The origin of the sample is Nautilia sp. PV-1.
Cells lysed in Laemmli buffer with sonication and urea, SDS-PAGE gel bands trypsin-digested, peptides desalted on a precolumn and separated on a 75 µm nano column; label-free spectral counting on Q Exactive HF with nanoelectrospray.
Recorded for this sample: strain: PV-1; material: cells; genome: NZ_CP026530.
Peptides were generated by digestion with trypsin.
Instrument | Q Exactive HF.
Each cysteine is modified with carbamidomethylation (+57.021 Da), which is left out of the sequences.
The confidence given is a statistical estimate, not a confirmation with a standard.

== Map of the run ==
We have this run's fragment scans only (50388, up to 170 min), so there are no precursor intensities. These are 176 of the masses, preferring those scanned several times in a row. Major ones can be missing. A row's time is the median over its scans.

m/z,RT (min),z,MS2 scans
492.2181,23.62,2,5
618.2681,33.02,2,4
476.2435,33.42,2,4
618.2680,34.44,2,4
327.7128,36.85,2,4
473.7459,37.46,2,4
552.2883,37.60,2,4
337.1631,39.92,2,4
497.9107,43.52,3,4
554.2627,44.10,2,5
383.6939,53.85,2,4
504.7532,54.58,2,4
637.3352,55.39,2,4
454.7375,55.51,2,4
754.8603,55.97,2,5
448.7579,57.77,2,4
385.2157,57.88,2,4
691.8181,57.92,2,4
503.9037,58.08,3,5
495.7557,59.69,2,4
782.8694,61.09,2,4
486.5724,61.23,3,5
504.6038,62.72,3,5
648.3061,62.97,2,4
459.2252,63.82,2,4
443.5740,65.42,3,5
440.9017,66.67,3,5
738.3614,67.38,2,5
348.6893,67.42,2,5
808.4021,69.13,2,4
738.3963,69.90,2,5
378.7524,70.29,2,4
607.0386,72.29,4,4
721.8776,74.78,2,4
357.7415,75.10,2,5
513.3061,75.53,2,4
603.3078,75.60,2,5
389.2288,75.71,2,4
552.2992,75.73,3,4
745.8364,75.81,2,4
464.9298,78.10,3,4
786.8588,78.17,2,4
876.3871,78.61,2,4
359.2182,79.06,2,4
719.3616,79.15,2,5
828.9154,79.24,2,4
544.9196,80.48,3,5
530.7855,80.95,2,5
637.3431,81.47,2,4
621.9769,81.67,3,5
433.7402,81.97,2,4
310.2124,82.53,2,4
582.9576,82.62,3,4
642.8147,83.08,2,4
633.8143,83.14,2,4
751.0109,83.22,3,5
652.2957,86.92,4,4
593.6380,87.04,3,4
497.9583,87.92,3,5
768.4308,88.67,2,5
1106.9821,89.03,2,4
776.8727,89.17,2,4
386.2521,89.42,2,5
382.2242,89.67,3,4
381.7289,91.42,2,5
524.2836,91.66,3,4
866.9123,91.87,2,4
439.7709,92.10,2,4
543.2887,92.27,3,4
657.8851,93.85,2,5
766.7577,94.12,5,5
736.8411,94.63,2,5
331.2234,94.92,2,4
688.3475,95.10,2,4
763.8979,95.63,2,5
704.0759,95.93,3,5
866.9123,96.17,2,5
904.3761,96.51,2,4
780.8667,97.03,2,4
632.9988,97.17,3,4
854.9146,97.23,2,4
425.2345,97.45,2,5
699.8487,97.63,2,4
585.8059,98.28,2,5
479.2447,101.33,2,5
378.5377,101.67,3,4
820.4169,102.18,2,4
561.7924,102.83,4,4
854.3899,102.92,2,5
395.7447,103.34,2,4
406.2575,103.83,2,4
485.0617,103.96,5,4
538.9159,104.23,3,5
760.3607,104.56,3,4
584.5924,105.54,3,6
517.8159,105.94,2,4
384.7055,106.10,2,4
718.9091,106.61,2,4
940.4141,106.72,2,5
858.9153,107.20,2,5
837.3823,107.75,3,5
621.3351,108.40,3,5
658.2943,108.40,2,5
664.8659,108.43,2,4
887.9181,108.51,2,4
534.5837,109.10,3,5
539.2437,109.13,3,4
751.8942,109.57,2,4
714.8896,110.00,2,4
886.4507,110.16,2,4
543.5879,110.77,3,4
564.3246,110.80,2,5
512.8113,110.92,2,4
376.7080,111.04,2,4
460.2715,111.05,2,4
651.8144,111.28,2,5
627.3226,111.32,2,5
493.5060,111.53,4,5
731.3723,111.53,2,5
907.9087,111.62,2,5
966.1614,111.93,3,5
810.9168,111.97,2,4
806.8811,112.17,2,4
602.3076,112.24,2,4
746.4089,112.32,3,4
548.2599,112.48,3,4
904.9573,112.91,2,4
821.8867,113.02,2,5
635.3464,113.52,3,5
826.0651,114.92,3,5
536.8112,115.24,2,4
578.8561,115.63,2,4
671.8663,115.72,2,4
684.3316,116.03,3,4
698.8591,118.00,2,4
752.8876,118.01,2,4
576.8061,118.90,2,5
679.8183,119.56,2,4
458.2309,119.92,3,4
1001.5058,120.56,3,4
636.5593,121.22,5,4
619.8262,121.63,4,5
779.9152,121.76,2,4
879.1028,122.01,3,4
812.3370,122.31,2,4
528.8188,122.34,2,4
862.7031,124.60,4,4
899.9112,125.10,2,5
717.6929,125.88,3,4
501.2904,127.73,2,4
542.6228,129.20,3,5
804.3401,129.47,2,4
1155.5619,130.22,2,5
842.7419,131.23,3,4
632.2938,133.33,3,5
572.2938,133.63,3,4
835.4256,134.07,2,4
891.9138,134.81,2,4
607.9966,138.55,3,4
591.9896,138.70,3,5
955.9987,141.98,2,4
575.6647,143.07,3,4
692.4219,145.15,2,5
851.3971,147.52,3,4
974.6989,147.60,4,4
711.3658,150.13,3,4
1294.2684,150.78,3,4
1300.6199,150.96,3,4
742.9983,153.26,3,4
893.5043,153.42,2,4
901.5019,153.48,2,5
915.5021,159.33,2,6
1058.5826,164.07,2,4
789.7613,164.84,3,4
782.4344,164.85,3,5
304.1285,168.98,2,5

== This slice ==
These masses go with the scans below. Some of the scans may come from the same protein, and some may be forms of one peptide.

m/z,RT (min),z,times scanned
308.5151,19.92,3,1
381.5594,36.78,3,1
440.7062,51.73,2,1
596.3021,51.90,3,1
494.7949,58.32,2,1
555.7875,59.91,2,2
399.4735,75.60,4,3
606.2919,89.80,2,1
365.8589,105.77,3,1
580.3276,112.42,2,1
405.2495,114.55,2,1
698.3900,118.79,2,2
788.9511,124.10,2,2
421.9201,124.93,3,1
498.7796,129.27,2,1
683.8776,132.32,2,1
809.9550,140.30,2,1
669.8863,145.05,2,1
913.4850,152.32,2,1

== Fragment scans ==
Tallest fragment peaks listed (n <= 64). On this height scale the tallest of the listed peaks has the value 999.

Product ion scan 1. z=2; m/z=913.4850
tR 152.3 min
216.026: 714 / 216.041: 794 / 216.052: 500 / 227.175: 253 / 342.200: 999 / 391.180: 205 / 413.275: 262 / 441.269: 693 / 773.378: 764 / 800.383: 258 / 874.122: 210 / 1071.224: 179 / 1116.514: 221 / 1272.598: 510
Peak labels: 391.180 y3, 773.378 y6, 1116.514 y9, 1272.598 y11, 227.175 b2, 342.200 b3, 441.269 b4, 413.275 a4
Peptide candidates:
  IIDVLGVLDDPWVDEK (probable)
From: exoribonuclease II (NAMH_1259, B9L5L4, Nautilia profundicola)

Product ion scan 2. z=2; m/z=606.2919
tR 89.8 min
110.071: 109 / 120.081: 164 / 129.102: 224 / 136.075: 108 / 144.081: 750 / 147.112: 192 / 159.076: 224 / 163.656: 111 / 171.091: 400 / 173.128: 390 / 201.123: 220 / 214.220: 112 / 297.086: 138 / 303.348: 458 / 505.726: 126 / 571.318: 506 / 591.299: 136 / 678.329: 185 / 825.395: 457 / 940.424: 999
Peak labels: 147.112 y1, 591.299 y5, 678.329 y6, 825.395 y7, 940.424 y8, 159.076 b2, 129.102 y1-H2O, 120.081 immonium F
Peptide candidates:
  TGLDFSSDEIK (confident)
From: exoribonuclease II (NAMH_1259, B9L5L4, Nautilia profundicola)

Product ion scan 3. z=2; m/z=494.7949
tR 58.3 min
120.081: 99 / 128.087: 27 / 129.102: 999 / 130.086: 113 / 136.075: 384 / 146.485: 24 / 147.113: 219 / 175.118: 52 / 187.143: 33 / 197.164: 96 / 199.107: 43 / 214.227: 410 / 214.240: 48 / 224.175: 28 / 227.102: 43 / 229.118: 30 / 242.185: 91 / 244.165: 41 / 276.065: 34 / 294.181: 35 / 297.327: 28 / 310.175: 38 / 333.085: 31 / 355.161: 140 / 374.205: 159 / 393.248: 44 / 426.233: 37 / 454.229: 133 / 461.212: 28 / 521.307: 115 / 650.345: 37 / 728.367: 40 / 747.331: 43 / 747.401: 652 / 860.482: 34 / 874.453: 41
Peak labels: 147.113 y1, 294.181 y2, 393.248 y3, 521.307 y5, 650.345 y6, 747.401 y7, 374.205 y7^2, 860.482 y8, 242.185 b2, 129.102 y1-H2O, 130.086 y1-NH3, 224.175 b2-H2O, 355.161 int. PEGA, 454.229 int. PEGAV, 120.081 immonium F
Peptide candidates:
  KLPEGAVFK (confident)
From: exoribonuclease II (NAMH_1259, B9L5L4, Nautilia profundicola)

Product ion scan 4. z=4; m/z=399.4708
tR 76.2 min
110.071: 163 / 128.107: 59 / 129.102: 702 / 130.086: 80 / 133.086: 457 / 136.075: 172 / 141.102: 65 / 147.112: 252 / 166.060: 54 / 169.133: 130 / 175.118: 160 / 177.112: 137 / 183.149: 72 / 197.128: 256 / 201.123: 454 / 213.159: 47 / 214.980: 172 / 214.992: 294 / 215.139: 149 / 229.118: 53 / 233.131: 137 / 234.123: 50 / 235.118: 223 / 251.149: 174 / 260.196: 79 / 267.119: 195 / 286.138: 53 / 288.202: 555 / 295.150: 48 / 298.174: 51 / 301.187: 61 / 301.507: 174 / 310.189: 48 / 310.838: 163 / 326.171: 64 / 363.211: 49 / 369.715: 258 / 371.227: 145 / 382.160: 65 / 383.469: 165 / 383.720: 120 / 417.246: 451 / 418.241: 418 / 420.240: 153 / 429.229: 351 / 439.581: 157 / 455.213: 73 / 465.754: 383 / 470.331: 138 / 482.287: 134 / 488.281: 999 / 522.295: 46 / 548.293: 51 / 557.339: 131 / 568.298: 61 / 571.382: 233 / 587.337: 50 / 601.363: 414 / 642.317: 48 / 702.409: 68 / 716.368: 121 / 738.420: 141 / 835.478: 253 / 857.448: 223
Peak labels: 175.118 y1, 288.202 y2, 417.246 y3, 488.281 y4, 601.363 y5, 301.187 y5^2, 738.420 y6, 369.715 y6^2, 835.478 y7, 418.241 y7^2, 482.287 y8^2, 857.448 b7, 429.229 b7^2, 197.128 b2-CH4SO, 326.171 b3-CH4SO, 455.213 b4-CH4SO, 568.298 b5-CH4SO, 233.131 a2, 383.469 precursor-CH4SO^4, 363.211 int. KPH, 371.227 int. EIK, 110.071 immonium H, 383.720 precursor-CH4SO^4 13C
Peptide candidates:
  M(+15.99)LEEIKPHIAELR (confident)
From: Sec-independent protein translocase protein TatC (tatC, B9LA52, Nautilia profundicola)

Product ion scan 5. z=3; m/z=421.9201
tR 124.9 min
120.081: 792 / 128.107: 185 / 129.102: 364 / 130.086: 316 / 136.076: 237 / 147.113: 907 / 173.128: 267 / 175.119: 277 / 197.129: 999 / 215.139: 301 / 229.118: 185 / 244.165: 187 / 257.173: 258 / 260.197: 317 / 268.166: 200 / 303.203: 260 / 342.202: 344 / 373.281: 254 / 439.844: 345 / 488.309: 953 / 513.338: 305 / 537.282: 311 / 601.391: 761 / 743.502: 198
Peak labels: 147.113 y1, 303.203 y3, 513.338 y5, 257.173 y5^2, 537.282 b5, 129.102 y1-H2O, 130.086 y1-NH3, 268.166 int. PLG, 120.081 immonium F
Peptide candidates:
  KGFGFLTPLGVK (probable)
From: exoribonuclease II (NAMH_1259, B9L5L4, Nautilia profundicola)

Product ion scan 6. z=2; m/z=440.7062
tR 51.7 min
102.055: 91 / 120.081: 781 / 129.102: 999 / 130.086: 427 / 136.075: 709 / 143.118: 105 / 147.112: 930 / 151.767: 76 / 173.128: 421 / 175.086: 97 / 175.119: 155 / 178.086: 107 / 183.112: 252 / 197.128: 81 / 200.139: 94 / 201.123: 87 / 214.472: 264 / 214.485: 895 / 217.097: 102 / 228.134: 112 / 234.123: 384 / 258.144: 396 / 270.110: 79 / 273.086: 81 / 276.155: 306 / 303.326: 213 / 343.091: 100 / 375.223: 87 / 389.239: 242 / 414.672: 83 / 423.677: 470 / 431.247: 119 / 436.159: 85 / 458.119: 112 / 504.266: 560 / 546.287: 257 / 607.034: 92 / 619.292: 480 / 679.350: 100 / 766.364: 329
Peak labels: 147.112 y1, 276.155 y2, 389.239 y3, 504.266 y4, 619.292 y5, 766.364 y6, 129.102 y1-H2O, 130.086 y1-NH3, 258.144 y2-H2O, 234.123 a2, 102.055 immonium E, 120.081 immonium F
Peptide candidates:
  NFDDLEK (confident)
From: Methlytransferase (NAMH_1538, B9L6D9, Nautilia profundicola)

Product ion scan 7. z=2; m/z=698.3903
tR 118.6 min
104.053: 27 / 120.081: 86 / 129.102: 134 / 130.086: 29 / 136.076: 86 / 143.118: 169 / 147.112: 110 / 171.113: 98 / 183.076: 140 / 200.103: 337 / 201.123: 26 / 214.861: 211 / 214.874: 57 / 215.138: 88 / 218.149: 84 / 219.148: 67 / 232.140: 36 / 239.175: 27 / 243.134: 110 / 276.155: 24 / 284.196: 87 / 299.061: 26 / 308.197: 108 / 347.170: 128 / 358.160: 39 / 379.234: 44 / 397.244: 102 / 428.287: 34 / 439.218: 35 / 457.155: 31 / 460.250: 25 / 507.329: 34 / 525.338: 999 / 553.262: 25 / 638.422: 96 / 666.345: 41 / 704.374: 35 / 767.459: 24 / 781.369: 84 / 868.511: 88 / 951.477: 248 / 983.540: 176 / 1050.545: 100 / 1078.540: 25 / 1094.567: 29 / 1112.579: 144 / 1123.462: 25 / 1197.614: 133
Peak labels: 147.112 y1, 218.149 y2, 428.287 y4, 525.338 y5, 638.422 y6, 767.459 y7, 868.511 y8, 983.540 y9, 1112.579 y10, 171.113 b2, 284.196 b3, 129.102 y1-H2O, 130.086 y1-NH3, 201.123 y2-NH3, 1094.567 y10-H2O, 143.118 a2, 215.138 int. IE-CO, 243.134 int. IE, 308.197 int. IPP, 358.160 int. IED, 379.234 int. PPIA
Peptide candidates:
  GIIEDTEIPPIAK (confident)
From: exoribonuclease II (NAMH_1259, B9L5L4, Nautilia profundicola)

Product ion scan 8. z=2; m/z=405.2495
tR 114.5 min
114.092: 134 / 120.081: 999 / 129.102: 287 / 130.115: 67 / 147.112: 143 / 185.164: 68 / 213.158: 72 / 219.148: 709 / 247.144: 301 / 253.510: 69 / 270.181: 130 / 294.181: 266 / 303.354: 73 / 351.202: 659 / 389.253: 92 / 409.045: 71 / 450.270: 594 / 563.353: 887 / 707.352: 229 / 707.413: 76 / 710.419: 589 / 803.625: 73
Peak labels: 147.112 y1, 294.181 y2, 351.202 y3, 450.270 y4, 563.353 y5, 710.419 y6, 247.144 b2, 129.102 y1-H2O, 219.148 a2, 185.164 int. IV-CO, 213.158 int. IV, 270.181 int. IVG, 120.081 immonium F
Peptide candidates:
  VFIVGFK (confident)
From: Probable endolytic peptidoglycan transglycosylase RlpA (rlpA, B9LAD5, Nautilia profundicola)

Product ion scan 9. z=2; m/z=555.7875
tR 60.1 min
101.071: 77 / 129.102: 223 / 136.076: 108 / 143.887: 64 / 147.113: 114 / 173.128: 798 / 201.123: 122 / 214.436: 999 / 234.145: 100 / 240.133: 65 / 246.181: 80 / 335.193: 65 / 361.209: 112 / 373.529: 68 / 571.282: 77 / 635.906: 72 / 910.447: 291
Peak labels: 147.113 y1, 246.181 y2, 361.209 y3, 910.447 y8, 201.123 b2, 129.102 y1-H2O, 240.133 b3-H2O, 173.128 a2, 136.076 immonium Y
Peptide candidates:
  TVGEYTVDVK (probable)
From: Large ribosomal subunit protein bL9 (rplI, B9L5M5, Nautilia profundicola)

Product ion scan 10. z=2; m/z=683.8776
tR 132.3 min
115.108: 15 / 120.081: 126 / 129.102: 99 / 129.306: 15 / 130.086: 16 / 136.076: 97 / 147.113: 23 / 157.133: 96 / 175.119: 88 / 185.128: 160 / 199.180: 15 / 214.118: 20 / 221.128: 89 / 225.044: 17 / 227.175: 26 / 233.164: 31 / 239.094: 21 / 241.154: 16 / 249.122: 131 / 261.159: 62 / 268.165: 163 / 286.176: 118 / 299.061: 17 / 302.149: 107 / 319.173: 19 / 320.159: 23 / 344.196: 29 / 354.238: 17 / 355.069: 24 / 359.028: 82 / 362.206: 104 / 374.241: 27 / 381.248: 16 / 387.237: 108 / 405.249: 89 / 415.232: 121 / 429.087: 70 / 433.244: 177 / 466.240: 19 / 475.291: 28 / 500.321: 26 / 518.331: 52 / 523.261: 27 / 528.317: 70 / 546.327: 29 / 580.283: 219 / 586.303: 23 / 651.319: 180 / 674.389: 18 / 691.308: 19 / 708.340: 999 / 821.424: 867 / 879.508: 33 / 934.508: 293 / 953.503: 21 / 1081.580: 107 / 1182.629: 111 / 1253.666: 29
Peak labels: 175.119 y1, 319.173 y3, 466.240 y4, 523.261 y5, 580.283 y6, 651.319 y7, 708.340 y8, 821.424 y9, 934.508 y10, 1081.580 y11, 1182.629 y12, 1253.666 y13, 185.128 b2, 286.176 b3, 433.244 b4, 546.327 b5, 302.149 y3-NH3, 691.308 y8-NH3, 268.165 b3-H2O, 415.232 b4-H2O, 528.317 b5-H2O, 157.133 a2, 405.249 a4, 518.331 a5, 199.180 int. IL-CO, 221.128 int. TF-CO, 227.175 int. IL, 233.164 int. FI-CO, 249.122 int. TF, 261.159 int. FI, 320.159 int. ATF, 344.196 int. TFI-H2O, 362.206 int. TFI, 374.241 int. FIL, 475.291 int. TFIL, 120.081 immonium F
Peptide candidates:
  IATFILGAGGFGSR (confident)
From: Processing protease (NAMH_0866, B9L9G1, Nautilia profundicola)

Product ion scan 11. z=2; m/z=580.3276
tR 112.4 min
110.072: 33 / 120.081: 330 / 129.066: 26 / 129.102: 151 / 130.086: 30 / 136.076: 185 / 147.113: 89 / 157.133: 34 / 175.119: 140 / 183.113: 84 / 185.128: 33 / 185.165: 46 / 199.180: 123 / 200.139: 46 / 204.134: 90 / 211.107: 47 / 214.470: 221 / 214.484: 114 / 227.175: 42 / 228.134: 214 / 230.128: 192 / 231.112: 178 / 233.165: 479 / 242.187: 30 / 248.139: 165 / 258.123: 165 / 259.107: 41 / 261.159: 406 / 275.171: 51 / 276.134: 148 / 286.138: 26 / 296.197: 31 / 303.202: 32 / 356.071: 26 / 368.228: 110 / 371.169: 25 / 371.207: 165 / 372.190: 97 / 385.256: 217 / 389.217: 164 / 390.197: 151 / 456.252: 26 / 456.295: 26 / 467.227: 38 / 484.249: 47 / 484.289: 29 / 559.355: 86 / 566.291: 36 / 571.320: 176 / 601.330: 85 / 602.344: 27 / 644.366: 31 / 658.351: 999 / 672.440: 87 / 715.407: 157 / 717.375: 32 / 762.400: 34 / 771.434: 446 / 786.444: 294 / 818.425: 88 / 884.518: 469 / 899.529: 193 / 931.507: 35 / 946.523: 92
Peak labels: 175.119 y1, 385.256 y3, 601.330 y5, 658.351 y6, 771.434 y7, 884.518 y8, 276.134 b2, 389.217 b3, 368.228 y3-NH3, 258.123 b2-H2O, 259.107 b2-NH3, 371.207 b3-H2O, 372.190 b3-NH3, 484.289 b4-H2O, 248.139 a2, 571.320 precursor-H2O^2, 199.180 int. LI-CO, 227.175 int. LI, 120.081 immonium F
Peptide candidates:
  QFLIGSEPLR (confident)
From: Processing protease (NAMH_0866, B9L9G1, Nautilia profundicola)
Further peaks fit a co-eluting peptide: LFIAANNLVGK/2 at m/z 580.35, with 147.113 y1, 204.134 y2, 261.159 b2, 303.202 y3, 715.407 y7, 786.444 y8, 899.529 y9

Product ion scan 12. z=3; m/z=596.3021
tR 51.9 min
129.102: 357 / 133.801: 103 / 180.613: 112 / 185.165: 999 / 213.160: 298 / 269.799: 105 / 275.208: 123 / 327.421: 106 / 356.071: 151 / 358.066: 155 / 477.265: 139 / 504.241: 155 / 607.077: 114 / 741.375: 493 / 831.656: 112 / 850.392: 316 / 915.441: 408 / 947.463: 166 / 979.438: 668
Peak labels: no assignments
Peptide candidates: no reliable match

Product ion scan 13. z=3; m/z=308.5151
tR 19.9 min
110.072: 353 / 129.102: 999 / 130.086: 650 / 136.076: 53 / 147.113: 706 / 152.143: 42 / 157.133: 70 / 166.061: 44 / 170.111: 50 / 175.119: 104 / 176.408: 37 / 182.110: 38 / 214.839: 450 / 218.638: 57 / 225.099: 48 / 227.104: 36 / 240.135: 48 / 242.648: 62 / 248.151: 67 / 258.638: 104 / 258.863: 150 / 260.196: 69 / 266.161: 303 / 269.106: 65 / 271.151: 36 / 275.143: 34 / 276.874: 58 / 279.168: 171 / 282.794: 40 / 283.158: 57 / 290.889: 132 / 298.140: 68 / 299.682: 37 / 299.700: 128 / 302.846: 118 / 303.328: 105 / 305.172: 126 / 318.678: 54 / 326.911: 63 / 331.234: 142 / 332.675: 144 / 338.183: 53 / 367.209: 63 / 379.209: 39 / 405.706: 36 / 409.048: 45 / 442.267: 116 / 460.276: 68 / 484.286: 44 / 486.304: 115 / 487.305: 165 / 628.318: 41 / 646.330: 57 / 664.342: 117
Peak labels: 147.113 y1, 260.196 y2, 331.234 y3, 460.276 y4, 279.168 y5^2, 266.161 b2, 367.209 b3, 664.342 b6, 332.675 b6^2, 129.102 y1-H2O, 130.086 y1-NH3, 442.267 y4-H2O, 248.151 b2-H2O, 646.330 b6-H2O, 227.104 int. PE, 298.140 int. PEA, 110.072 immonium H
Peptide candidates:
  HKTPEAIK (confident)
From: Phosphatase (NAMH_0808, B9L9A3, Nautilia profundicola)

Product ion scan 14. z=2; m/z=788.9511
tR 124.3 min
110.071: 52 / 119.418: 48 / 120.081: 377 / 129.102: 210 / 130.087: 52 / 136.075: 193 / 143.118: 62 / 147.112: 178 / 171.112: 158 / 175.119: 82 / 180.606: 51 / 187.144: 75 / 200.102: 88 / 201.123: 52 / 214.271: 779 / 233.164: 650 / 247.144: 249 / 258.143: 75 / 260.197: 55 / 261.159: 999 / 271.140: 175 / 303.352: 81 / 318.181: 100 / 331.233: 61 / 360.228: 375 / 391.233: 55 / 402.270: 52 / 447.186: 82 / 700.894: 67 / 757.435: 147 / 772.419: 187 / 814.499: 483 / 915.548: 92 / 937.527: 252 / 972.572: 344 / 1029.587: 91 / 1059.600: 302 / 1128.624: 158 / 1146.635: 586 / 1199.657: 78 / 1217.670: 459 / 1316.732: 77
Peak labels: 147.112 y1, 260.197 y2, 331.233 y3, 402.270 y4, 814.499 y8, 915.548 y9, 972.572 y10, 1059.600 y11, 1146.635 y12, 1217.670 y13, 1316.732 y14, 261.159 b2, 360.228 b3, 129.102 y1-H2O, 130.087 y1-NH3, 1128.624 y12-H2O, 1199.657 y13-H2O, 233.164 a2, 143.118 int. VA-CO, 171.112 int. VA, 247.144 int. FV, 258.143 int. VAS, 318.181 int. FVA, 120.081 immonium F
Peptide candidates:
  IFVASSGTPTTIAALK (confident)
From: Phosphatase (NAMH_0808, B9L9A3, Nautilia profundicola)

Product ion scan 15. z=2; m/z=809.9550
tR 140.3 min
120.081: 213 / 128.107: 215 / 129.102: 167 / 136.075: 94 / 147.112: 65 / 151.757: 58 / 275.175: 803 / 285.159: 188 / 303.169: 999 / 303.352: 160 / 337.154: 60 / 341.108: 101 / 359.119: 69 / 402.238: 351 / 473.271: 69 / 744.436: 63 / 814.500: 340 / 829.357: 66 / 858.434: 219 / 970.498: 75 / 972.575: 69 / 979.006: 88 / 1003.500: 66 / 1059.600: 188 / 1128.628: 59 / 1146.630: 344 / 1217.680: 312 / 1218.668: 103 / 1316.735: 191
Compared with scan 14, the neutral mass is about 42.01 Da heavier. Shared peaks include that scan's y1, y8, y10, y11, y12, y13 and y14. Moved by the same mass: scan 14's b2 to 303.169, b3 to 402.238.
Peak labels: 147.112 y1, 814.500 y8, 972.575 y10, 1059.600 y11, 1146.630 y12, 1217.680 y13, 1316.735 y14, 303.169 b2, 402.238 b3, 473.271 b4, 1003.500 b10, 129.102 y1-H2O, 1128.628 y12-H2O, 285.159 b2-H2O, 128.107 a1, 275.175 a2, 120.081 immonium F
Peptide candidates:
  (+42.01)-IFVASSGTPTTIAALK (probable)
From: Phosphatase (NAMH_0808, B9L9A3, Nautilia profundicola)

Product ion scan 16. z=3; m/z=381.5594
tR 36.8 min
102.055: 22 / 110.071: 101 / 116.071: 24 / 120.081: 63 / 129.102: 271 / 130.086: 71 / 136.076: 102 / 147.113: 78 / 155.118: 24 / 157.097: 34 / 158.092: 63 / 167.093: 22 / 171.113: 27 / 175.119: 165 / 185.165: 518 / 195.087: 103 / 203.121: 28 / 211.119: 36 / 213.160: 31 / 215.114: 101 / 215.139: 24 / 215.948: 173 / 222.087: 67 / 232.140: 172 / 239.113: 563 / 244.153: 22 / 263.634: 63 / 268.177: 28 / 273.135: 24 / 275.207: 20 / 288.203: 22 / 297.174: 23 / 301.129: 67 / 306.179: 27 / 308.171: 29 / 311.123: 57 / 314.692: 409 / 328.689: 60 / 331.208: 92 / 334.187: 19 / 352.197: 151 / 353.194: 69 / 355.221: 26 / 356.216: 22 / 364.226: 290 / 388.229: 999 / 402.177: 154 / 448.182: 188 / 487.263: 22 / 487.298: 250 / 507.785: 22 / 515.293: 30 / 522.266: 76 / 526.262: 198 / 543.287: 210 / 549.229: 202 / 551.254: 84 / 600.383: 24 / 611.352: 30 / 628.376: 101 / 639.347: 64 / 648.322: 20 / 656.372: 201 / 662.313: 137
Peak labels: 175.119 y1, 232.140 y2, 331.208 y3, 388.229 y4, 487.298 y5, 244.153 y5^2, 600.383 y6, 507.785 y9^2, 543.287 b4, 656.372 b5, 328.689 b5^2, 158.092 y1-NH3, 215.114 y2-NH3, 268.177 b2-NH3, 526.262 b4-NH3, 263.634 b4-NH3^2, 639.347 b5-NH3, 515.293 a4, 628.376 a5, 102.055 immonium E
Peptide candidates:
  KREELVGVGR (confident)
From: Phosphatase (NAMH_0808, B9L9A3, Nautilia profundicola)

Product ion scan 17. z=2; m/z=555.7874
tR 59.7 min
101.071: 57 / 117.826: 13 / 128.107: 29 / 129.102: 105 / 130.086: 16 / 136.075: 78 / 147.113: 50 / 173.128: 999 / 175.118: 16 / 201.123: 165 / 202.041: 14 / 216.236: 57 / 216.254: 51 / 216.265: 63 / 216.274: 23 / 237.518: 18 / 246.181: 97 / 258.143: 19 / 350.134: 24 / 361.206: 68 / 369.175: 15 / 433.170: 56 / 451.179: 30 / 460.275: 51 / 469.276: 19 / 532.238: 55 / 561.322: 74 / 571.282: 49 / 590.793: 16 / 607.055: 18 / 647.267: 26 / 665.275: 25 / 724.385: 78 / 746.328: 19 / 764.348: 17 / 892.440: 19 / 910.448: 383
The same precursor as scan 9 and at about the same time. Recurring here: scan 9's b2, y1, y2, y3 and y8.
Peak labels: 147.113 y1, 246.181 y2, 361.206 y3, 460.275 y4, 561.322 y5, 724.385 y6, 910.448 y8, 201.123 b2, 258.143 b3, 129.102 y1-H2O, 130.086 y1-NH3, 892.440 y8-H2O, 369.175 b4-H2O, 532.238 b5-H2O, 173.128 a2, 350.134 int. GEY, 451.179 int. GEYT, 136.075 immonium Y
Peptide candidates:
  TVGEYTVDVK (confident)
From: Large ribosomal subunit protein bL9 (rplI, B9L5M5, Nautilia profundicola)

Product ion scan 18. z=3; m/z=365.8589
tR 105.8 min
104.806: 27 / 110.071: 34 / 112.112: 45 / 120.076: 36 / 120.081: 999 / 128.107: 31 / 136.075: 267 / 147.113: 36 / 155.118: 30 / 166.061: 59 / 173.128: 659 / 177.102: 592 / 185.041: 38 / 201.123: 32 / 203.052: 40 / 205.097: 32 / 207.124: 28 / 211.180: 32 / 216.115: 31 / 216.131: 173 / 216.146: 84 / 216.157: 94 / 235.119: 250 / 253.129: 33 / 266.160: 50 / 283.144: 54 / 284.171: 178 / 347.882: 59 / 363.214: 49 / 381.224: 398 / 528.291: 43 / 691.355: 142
Peak labels: 147.113 y1, 284.171 y2, 381.224 y3, 528.291 y4, 691.355 y5, 205.097 b2, 266.160 y2-H2O, 363.214 y3-H2O, 177.102 a2, 173.128 int. SI-CO, 201.123 int. SI, 207.124 int. PH-CO, 235.119 int. PH, 110.071 immonium H, 120.081 immonium F, 136.075 immonium Y
Peptide candidates:
  GFSIYFPHK (confident)
From: exoribonuclease II (NAMH_1259, B9L5L4, Nautilia profundicola)

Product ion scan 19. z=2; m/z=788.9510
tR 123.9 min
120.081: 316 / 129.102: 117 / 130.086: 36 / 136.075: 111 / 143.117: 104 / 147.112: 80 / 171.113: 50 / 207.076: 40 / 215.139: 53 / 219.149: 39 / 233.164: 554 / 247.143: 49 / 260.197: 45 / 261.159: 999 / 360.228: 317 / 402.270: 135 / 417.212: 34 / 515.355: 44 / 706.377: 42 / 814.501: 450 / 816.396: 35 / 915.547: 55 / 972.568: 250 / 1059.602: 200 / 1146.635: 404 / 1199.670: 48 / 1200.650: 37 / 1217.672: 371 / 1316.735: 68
Same precursor as scan 14 and at about the same time. Recurring here: that scan's y4, y8, y9, y10, y11, y12, y13 and y14.
Peak labels: 147.112 y1, 260.197 y2, 402.270 y4, 515.355 y5, 814.501 y8, 915.547 y9, 972.568 y10, 1059.602 y11, 1146.635 y12, 1217.672 y13, 1316.735 y14, 261.159 b2, 360.228 b3, 129.102 y1-H2O, 130.086 y1-NH3, 1199.670 y13-H2O, 1200.650 y13-NH3, 233.164 a2, 143.117 int. VA-CO, 171.113 int. VA, 215.139 int. TI, 219.149 int. FV-CO, 247.143 int. FV, 120.081 immonium F
Peptide candidates:
  IFVASSGTPTTIAALK (confident)
From: Phosphatase (NAMH_0808, B9L9A3, Nautilia profundicola)

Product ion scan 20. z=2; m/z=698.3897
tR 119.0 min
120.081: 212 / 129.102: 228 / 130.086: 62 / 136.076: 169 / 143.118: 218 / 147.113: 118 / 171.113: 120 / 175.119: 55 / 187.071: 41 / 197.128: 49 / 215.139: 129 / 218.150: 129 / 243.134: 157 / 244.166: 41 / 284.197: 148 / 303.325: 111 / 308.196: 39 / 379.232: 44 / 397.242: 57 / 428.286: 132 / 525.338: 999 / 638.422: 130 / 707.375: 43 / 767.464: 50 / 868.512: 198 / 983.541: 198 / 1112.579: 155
Same precursor as scan 7 and at about the same time. Shared peaks include that scan's y2, y4, y5, y6, y7, y8, y9 and y10.
Peak labels: 147.113 y1, 218.150 y2, 428.286 y4, 525.338 y5, 638.422 y6, 767.464 y7, 868.512 y8, 983.541 y9, 1112.579 y10, 171.113 b2, 284.197 b3, 129.102 y1-H2O, 130.086 y1-NH3, 143.118 a2, 215.139 int. IE-CO, 243.134 int. IE, 308.196 int. IPP, 379.232 int. PPIA
Peptide candidates:
  GIIEDTEIPPIAK (confident)
From: exoribonuclease II (NAMH_1259, B9L5L4, Nautilia profundicola)

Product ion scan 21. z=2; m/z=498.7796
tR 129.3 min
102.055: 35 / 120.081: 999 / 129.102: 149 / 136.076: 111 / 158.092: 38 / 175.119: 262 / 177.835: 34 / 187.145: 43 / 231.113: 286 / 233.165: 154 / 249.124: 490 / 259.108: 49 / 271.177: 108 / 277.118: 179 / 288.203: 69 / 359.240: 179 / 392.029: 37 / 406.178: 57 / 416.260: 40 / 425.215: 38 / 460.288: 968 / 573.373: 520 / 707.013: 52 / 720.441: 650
Peak labels: 175.119 y1, 288.203 y2, 359.240 y3, 460.288 y4, 573.373 y5, 720.441 y6, 277.118 b2, 158.092 y1-NH3, 271.177 y2-NH3, 259.108 b2-H2O, 406.178 b3-H2O, 102.055 a1, 249.124 a2, 120.081 immonium F
Peptide candidates:
  EFFITALR (confident)
From: CDP-diacylglycerol--glycerol-3-phosphate 3-phosphatidyltransferase (pgsA, B9L9Q5, Nautilia profundicola)

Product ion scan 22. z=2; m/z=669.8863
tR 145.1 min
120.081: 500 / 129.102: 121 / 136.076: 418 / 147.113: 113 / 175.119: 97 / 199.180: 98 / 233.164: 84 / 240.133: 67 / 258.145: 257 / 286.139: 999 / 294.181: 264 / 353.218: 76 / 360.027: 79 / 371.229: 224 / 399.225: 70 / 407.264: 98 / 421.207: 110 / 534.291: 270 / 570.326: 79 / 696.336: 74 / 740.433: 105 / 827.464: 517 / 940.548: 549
Peak labels: 147.113 y1, 294.181 y2, 407.264 y3, 570.326 y4, 740.433 y6, 827.464 y7, 940.548 y8, 286.139 b3, 399.225 b4, 129.102 y1-H2O, 258.145 a3, 371.229 a4, 421.207 int. SGIY, 120.081 immonium F, 136.076 immonium Y
Peptide candidates:
  GDLIISGIYIFK (confident)
From: Phosphatase (NAMH_0808, B9L9A3, Nautilia profundicola)

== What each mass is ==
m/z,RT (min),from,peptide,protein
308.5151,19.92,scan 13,HKTPEAIK,Phosphatase (B9L9A3)
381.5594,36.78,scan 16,KREELVGVGR,Phosphatase (B9L9A3)
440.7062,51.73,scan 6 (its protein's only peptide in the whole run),NFDDLEK,Methlytransferase (B9L6D9) (rests on one peptide)
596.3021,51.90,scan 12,unlabelled,-
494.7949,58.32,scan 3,KLPEGAVFK,exoribonuclease II (B9L5L4)
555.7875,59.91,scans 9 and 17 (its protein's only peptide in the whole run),TVGEYTVDVK,rplI (rests on one peptide)
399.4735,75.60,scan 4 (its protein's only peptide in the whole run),M(+15.99)LEEIKPHIAELR,tatC (rests on one peptide)
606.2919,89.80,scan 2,TGLDFSSDEIK,exoribonuclease II (B9L5L4)
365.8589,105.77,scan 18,GFSIYFPHK,exoribonuclease II (B9L5L4)
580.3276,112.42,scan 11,QFLIGSEPLR,Processing protease (B9L9G1)
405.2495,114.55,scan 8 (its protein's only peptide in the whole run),VFIVGFK,rlpA (rests on one peptide)
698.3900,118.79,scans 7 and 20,GIIEDTEIPPIAK,exoribonuclease II (B9L5L4)
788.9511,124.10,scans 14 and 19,IFVASSGTPTTIAALK,Phosphatase (B9L9A3)
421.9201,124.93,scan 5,KGFGFLTPLGVK,exoribonuclease II (B9L5L4)
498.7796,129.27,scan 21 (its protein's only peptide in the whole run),EFFITALR,pgsA (rests on one peptide)
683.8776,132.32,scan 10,IATFILGAGGFGSR,Processing protease (B9L9G1)
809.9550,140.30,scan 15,(+42.01)-IFVASSGTPTTIAALK,Phosphatase (B9L9A3)
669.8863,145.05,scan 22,GDLIISGIYIFK,Phosphatase (B9L9A3)
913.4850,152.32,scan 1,IIDVLGVLDDPWVDEK,exoribonuclease II (B9L5L4)

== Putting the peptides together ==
- Scans 1, 2, 3, 5, 7, 18 and 20: 6 peptides of exoribonuclease II (NAMH_1259, B9L5L4, Nautilia profundicola). These scans cover residues 56-67, 151-159, 167-182, 274-282, 379-389 and 590-602 of its 652 residues.
- Scans 10 and 11: 2 peptides of Processing protease (NAMH_0866, B9L9G1, Nautilia profundicola). These scans cover residues 233-246 and 314-323 of its 383 residues.
- Scans 13, 14, 15, 16, 19 and 22: 4 peptides of Phosphatase (NAMH_0808, B9L9A3, Nautilia profundicola). These scans cover residues 166-173, 199-214 and 251-272 of its 302 residues.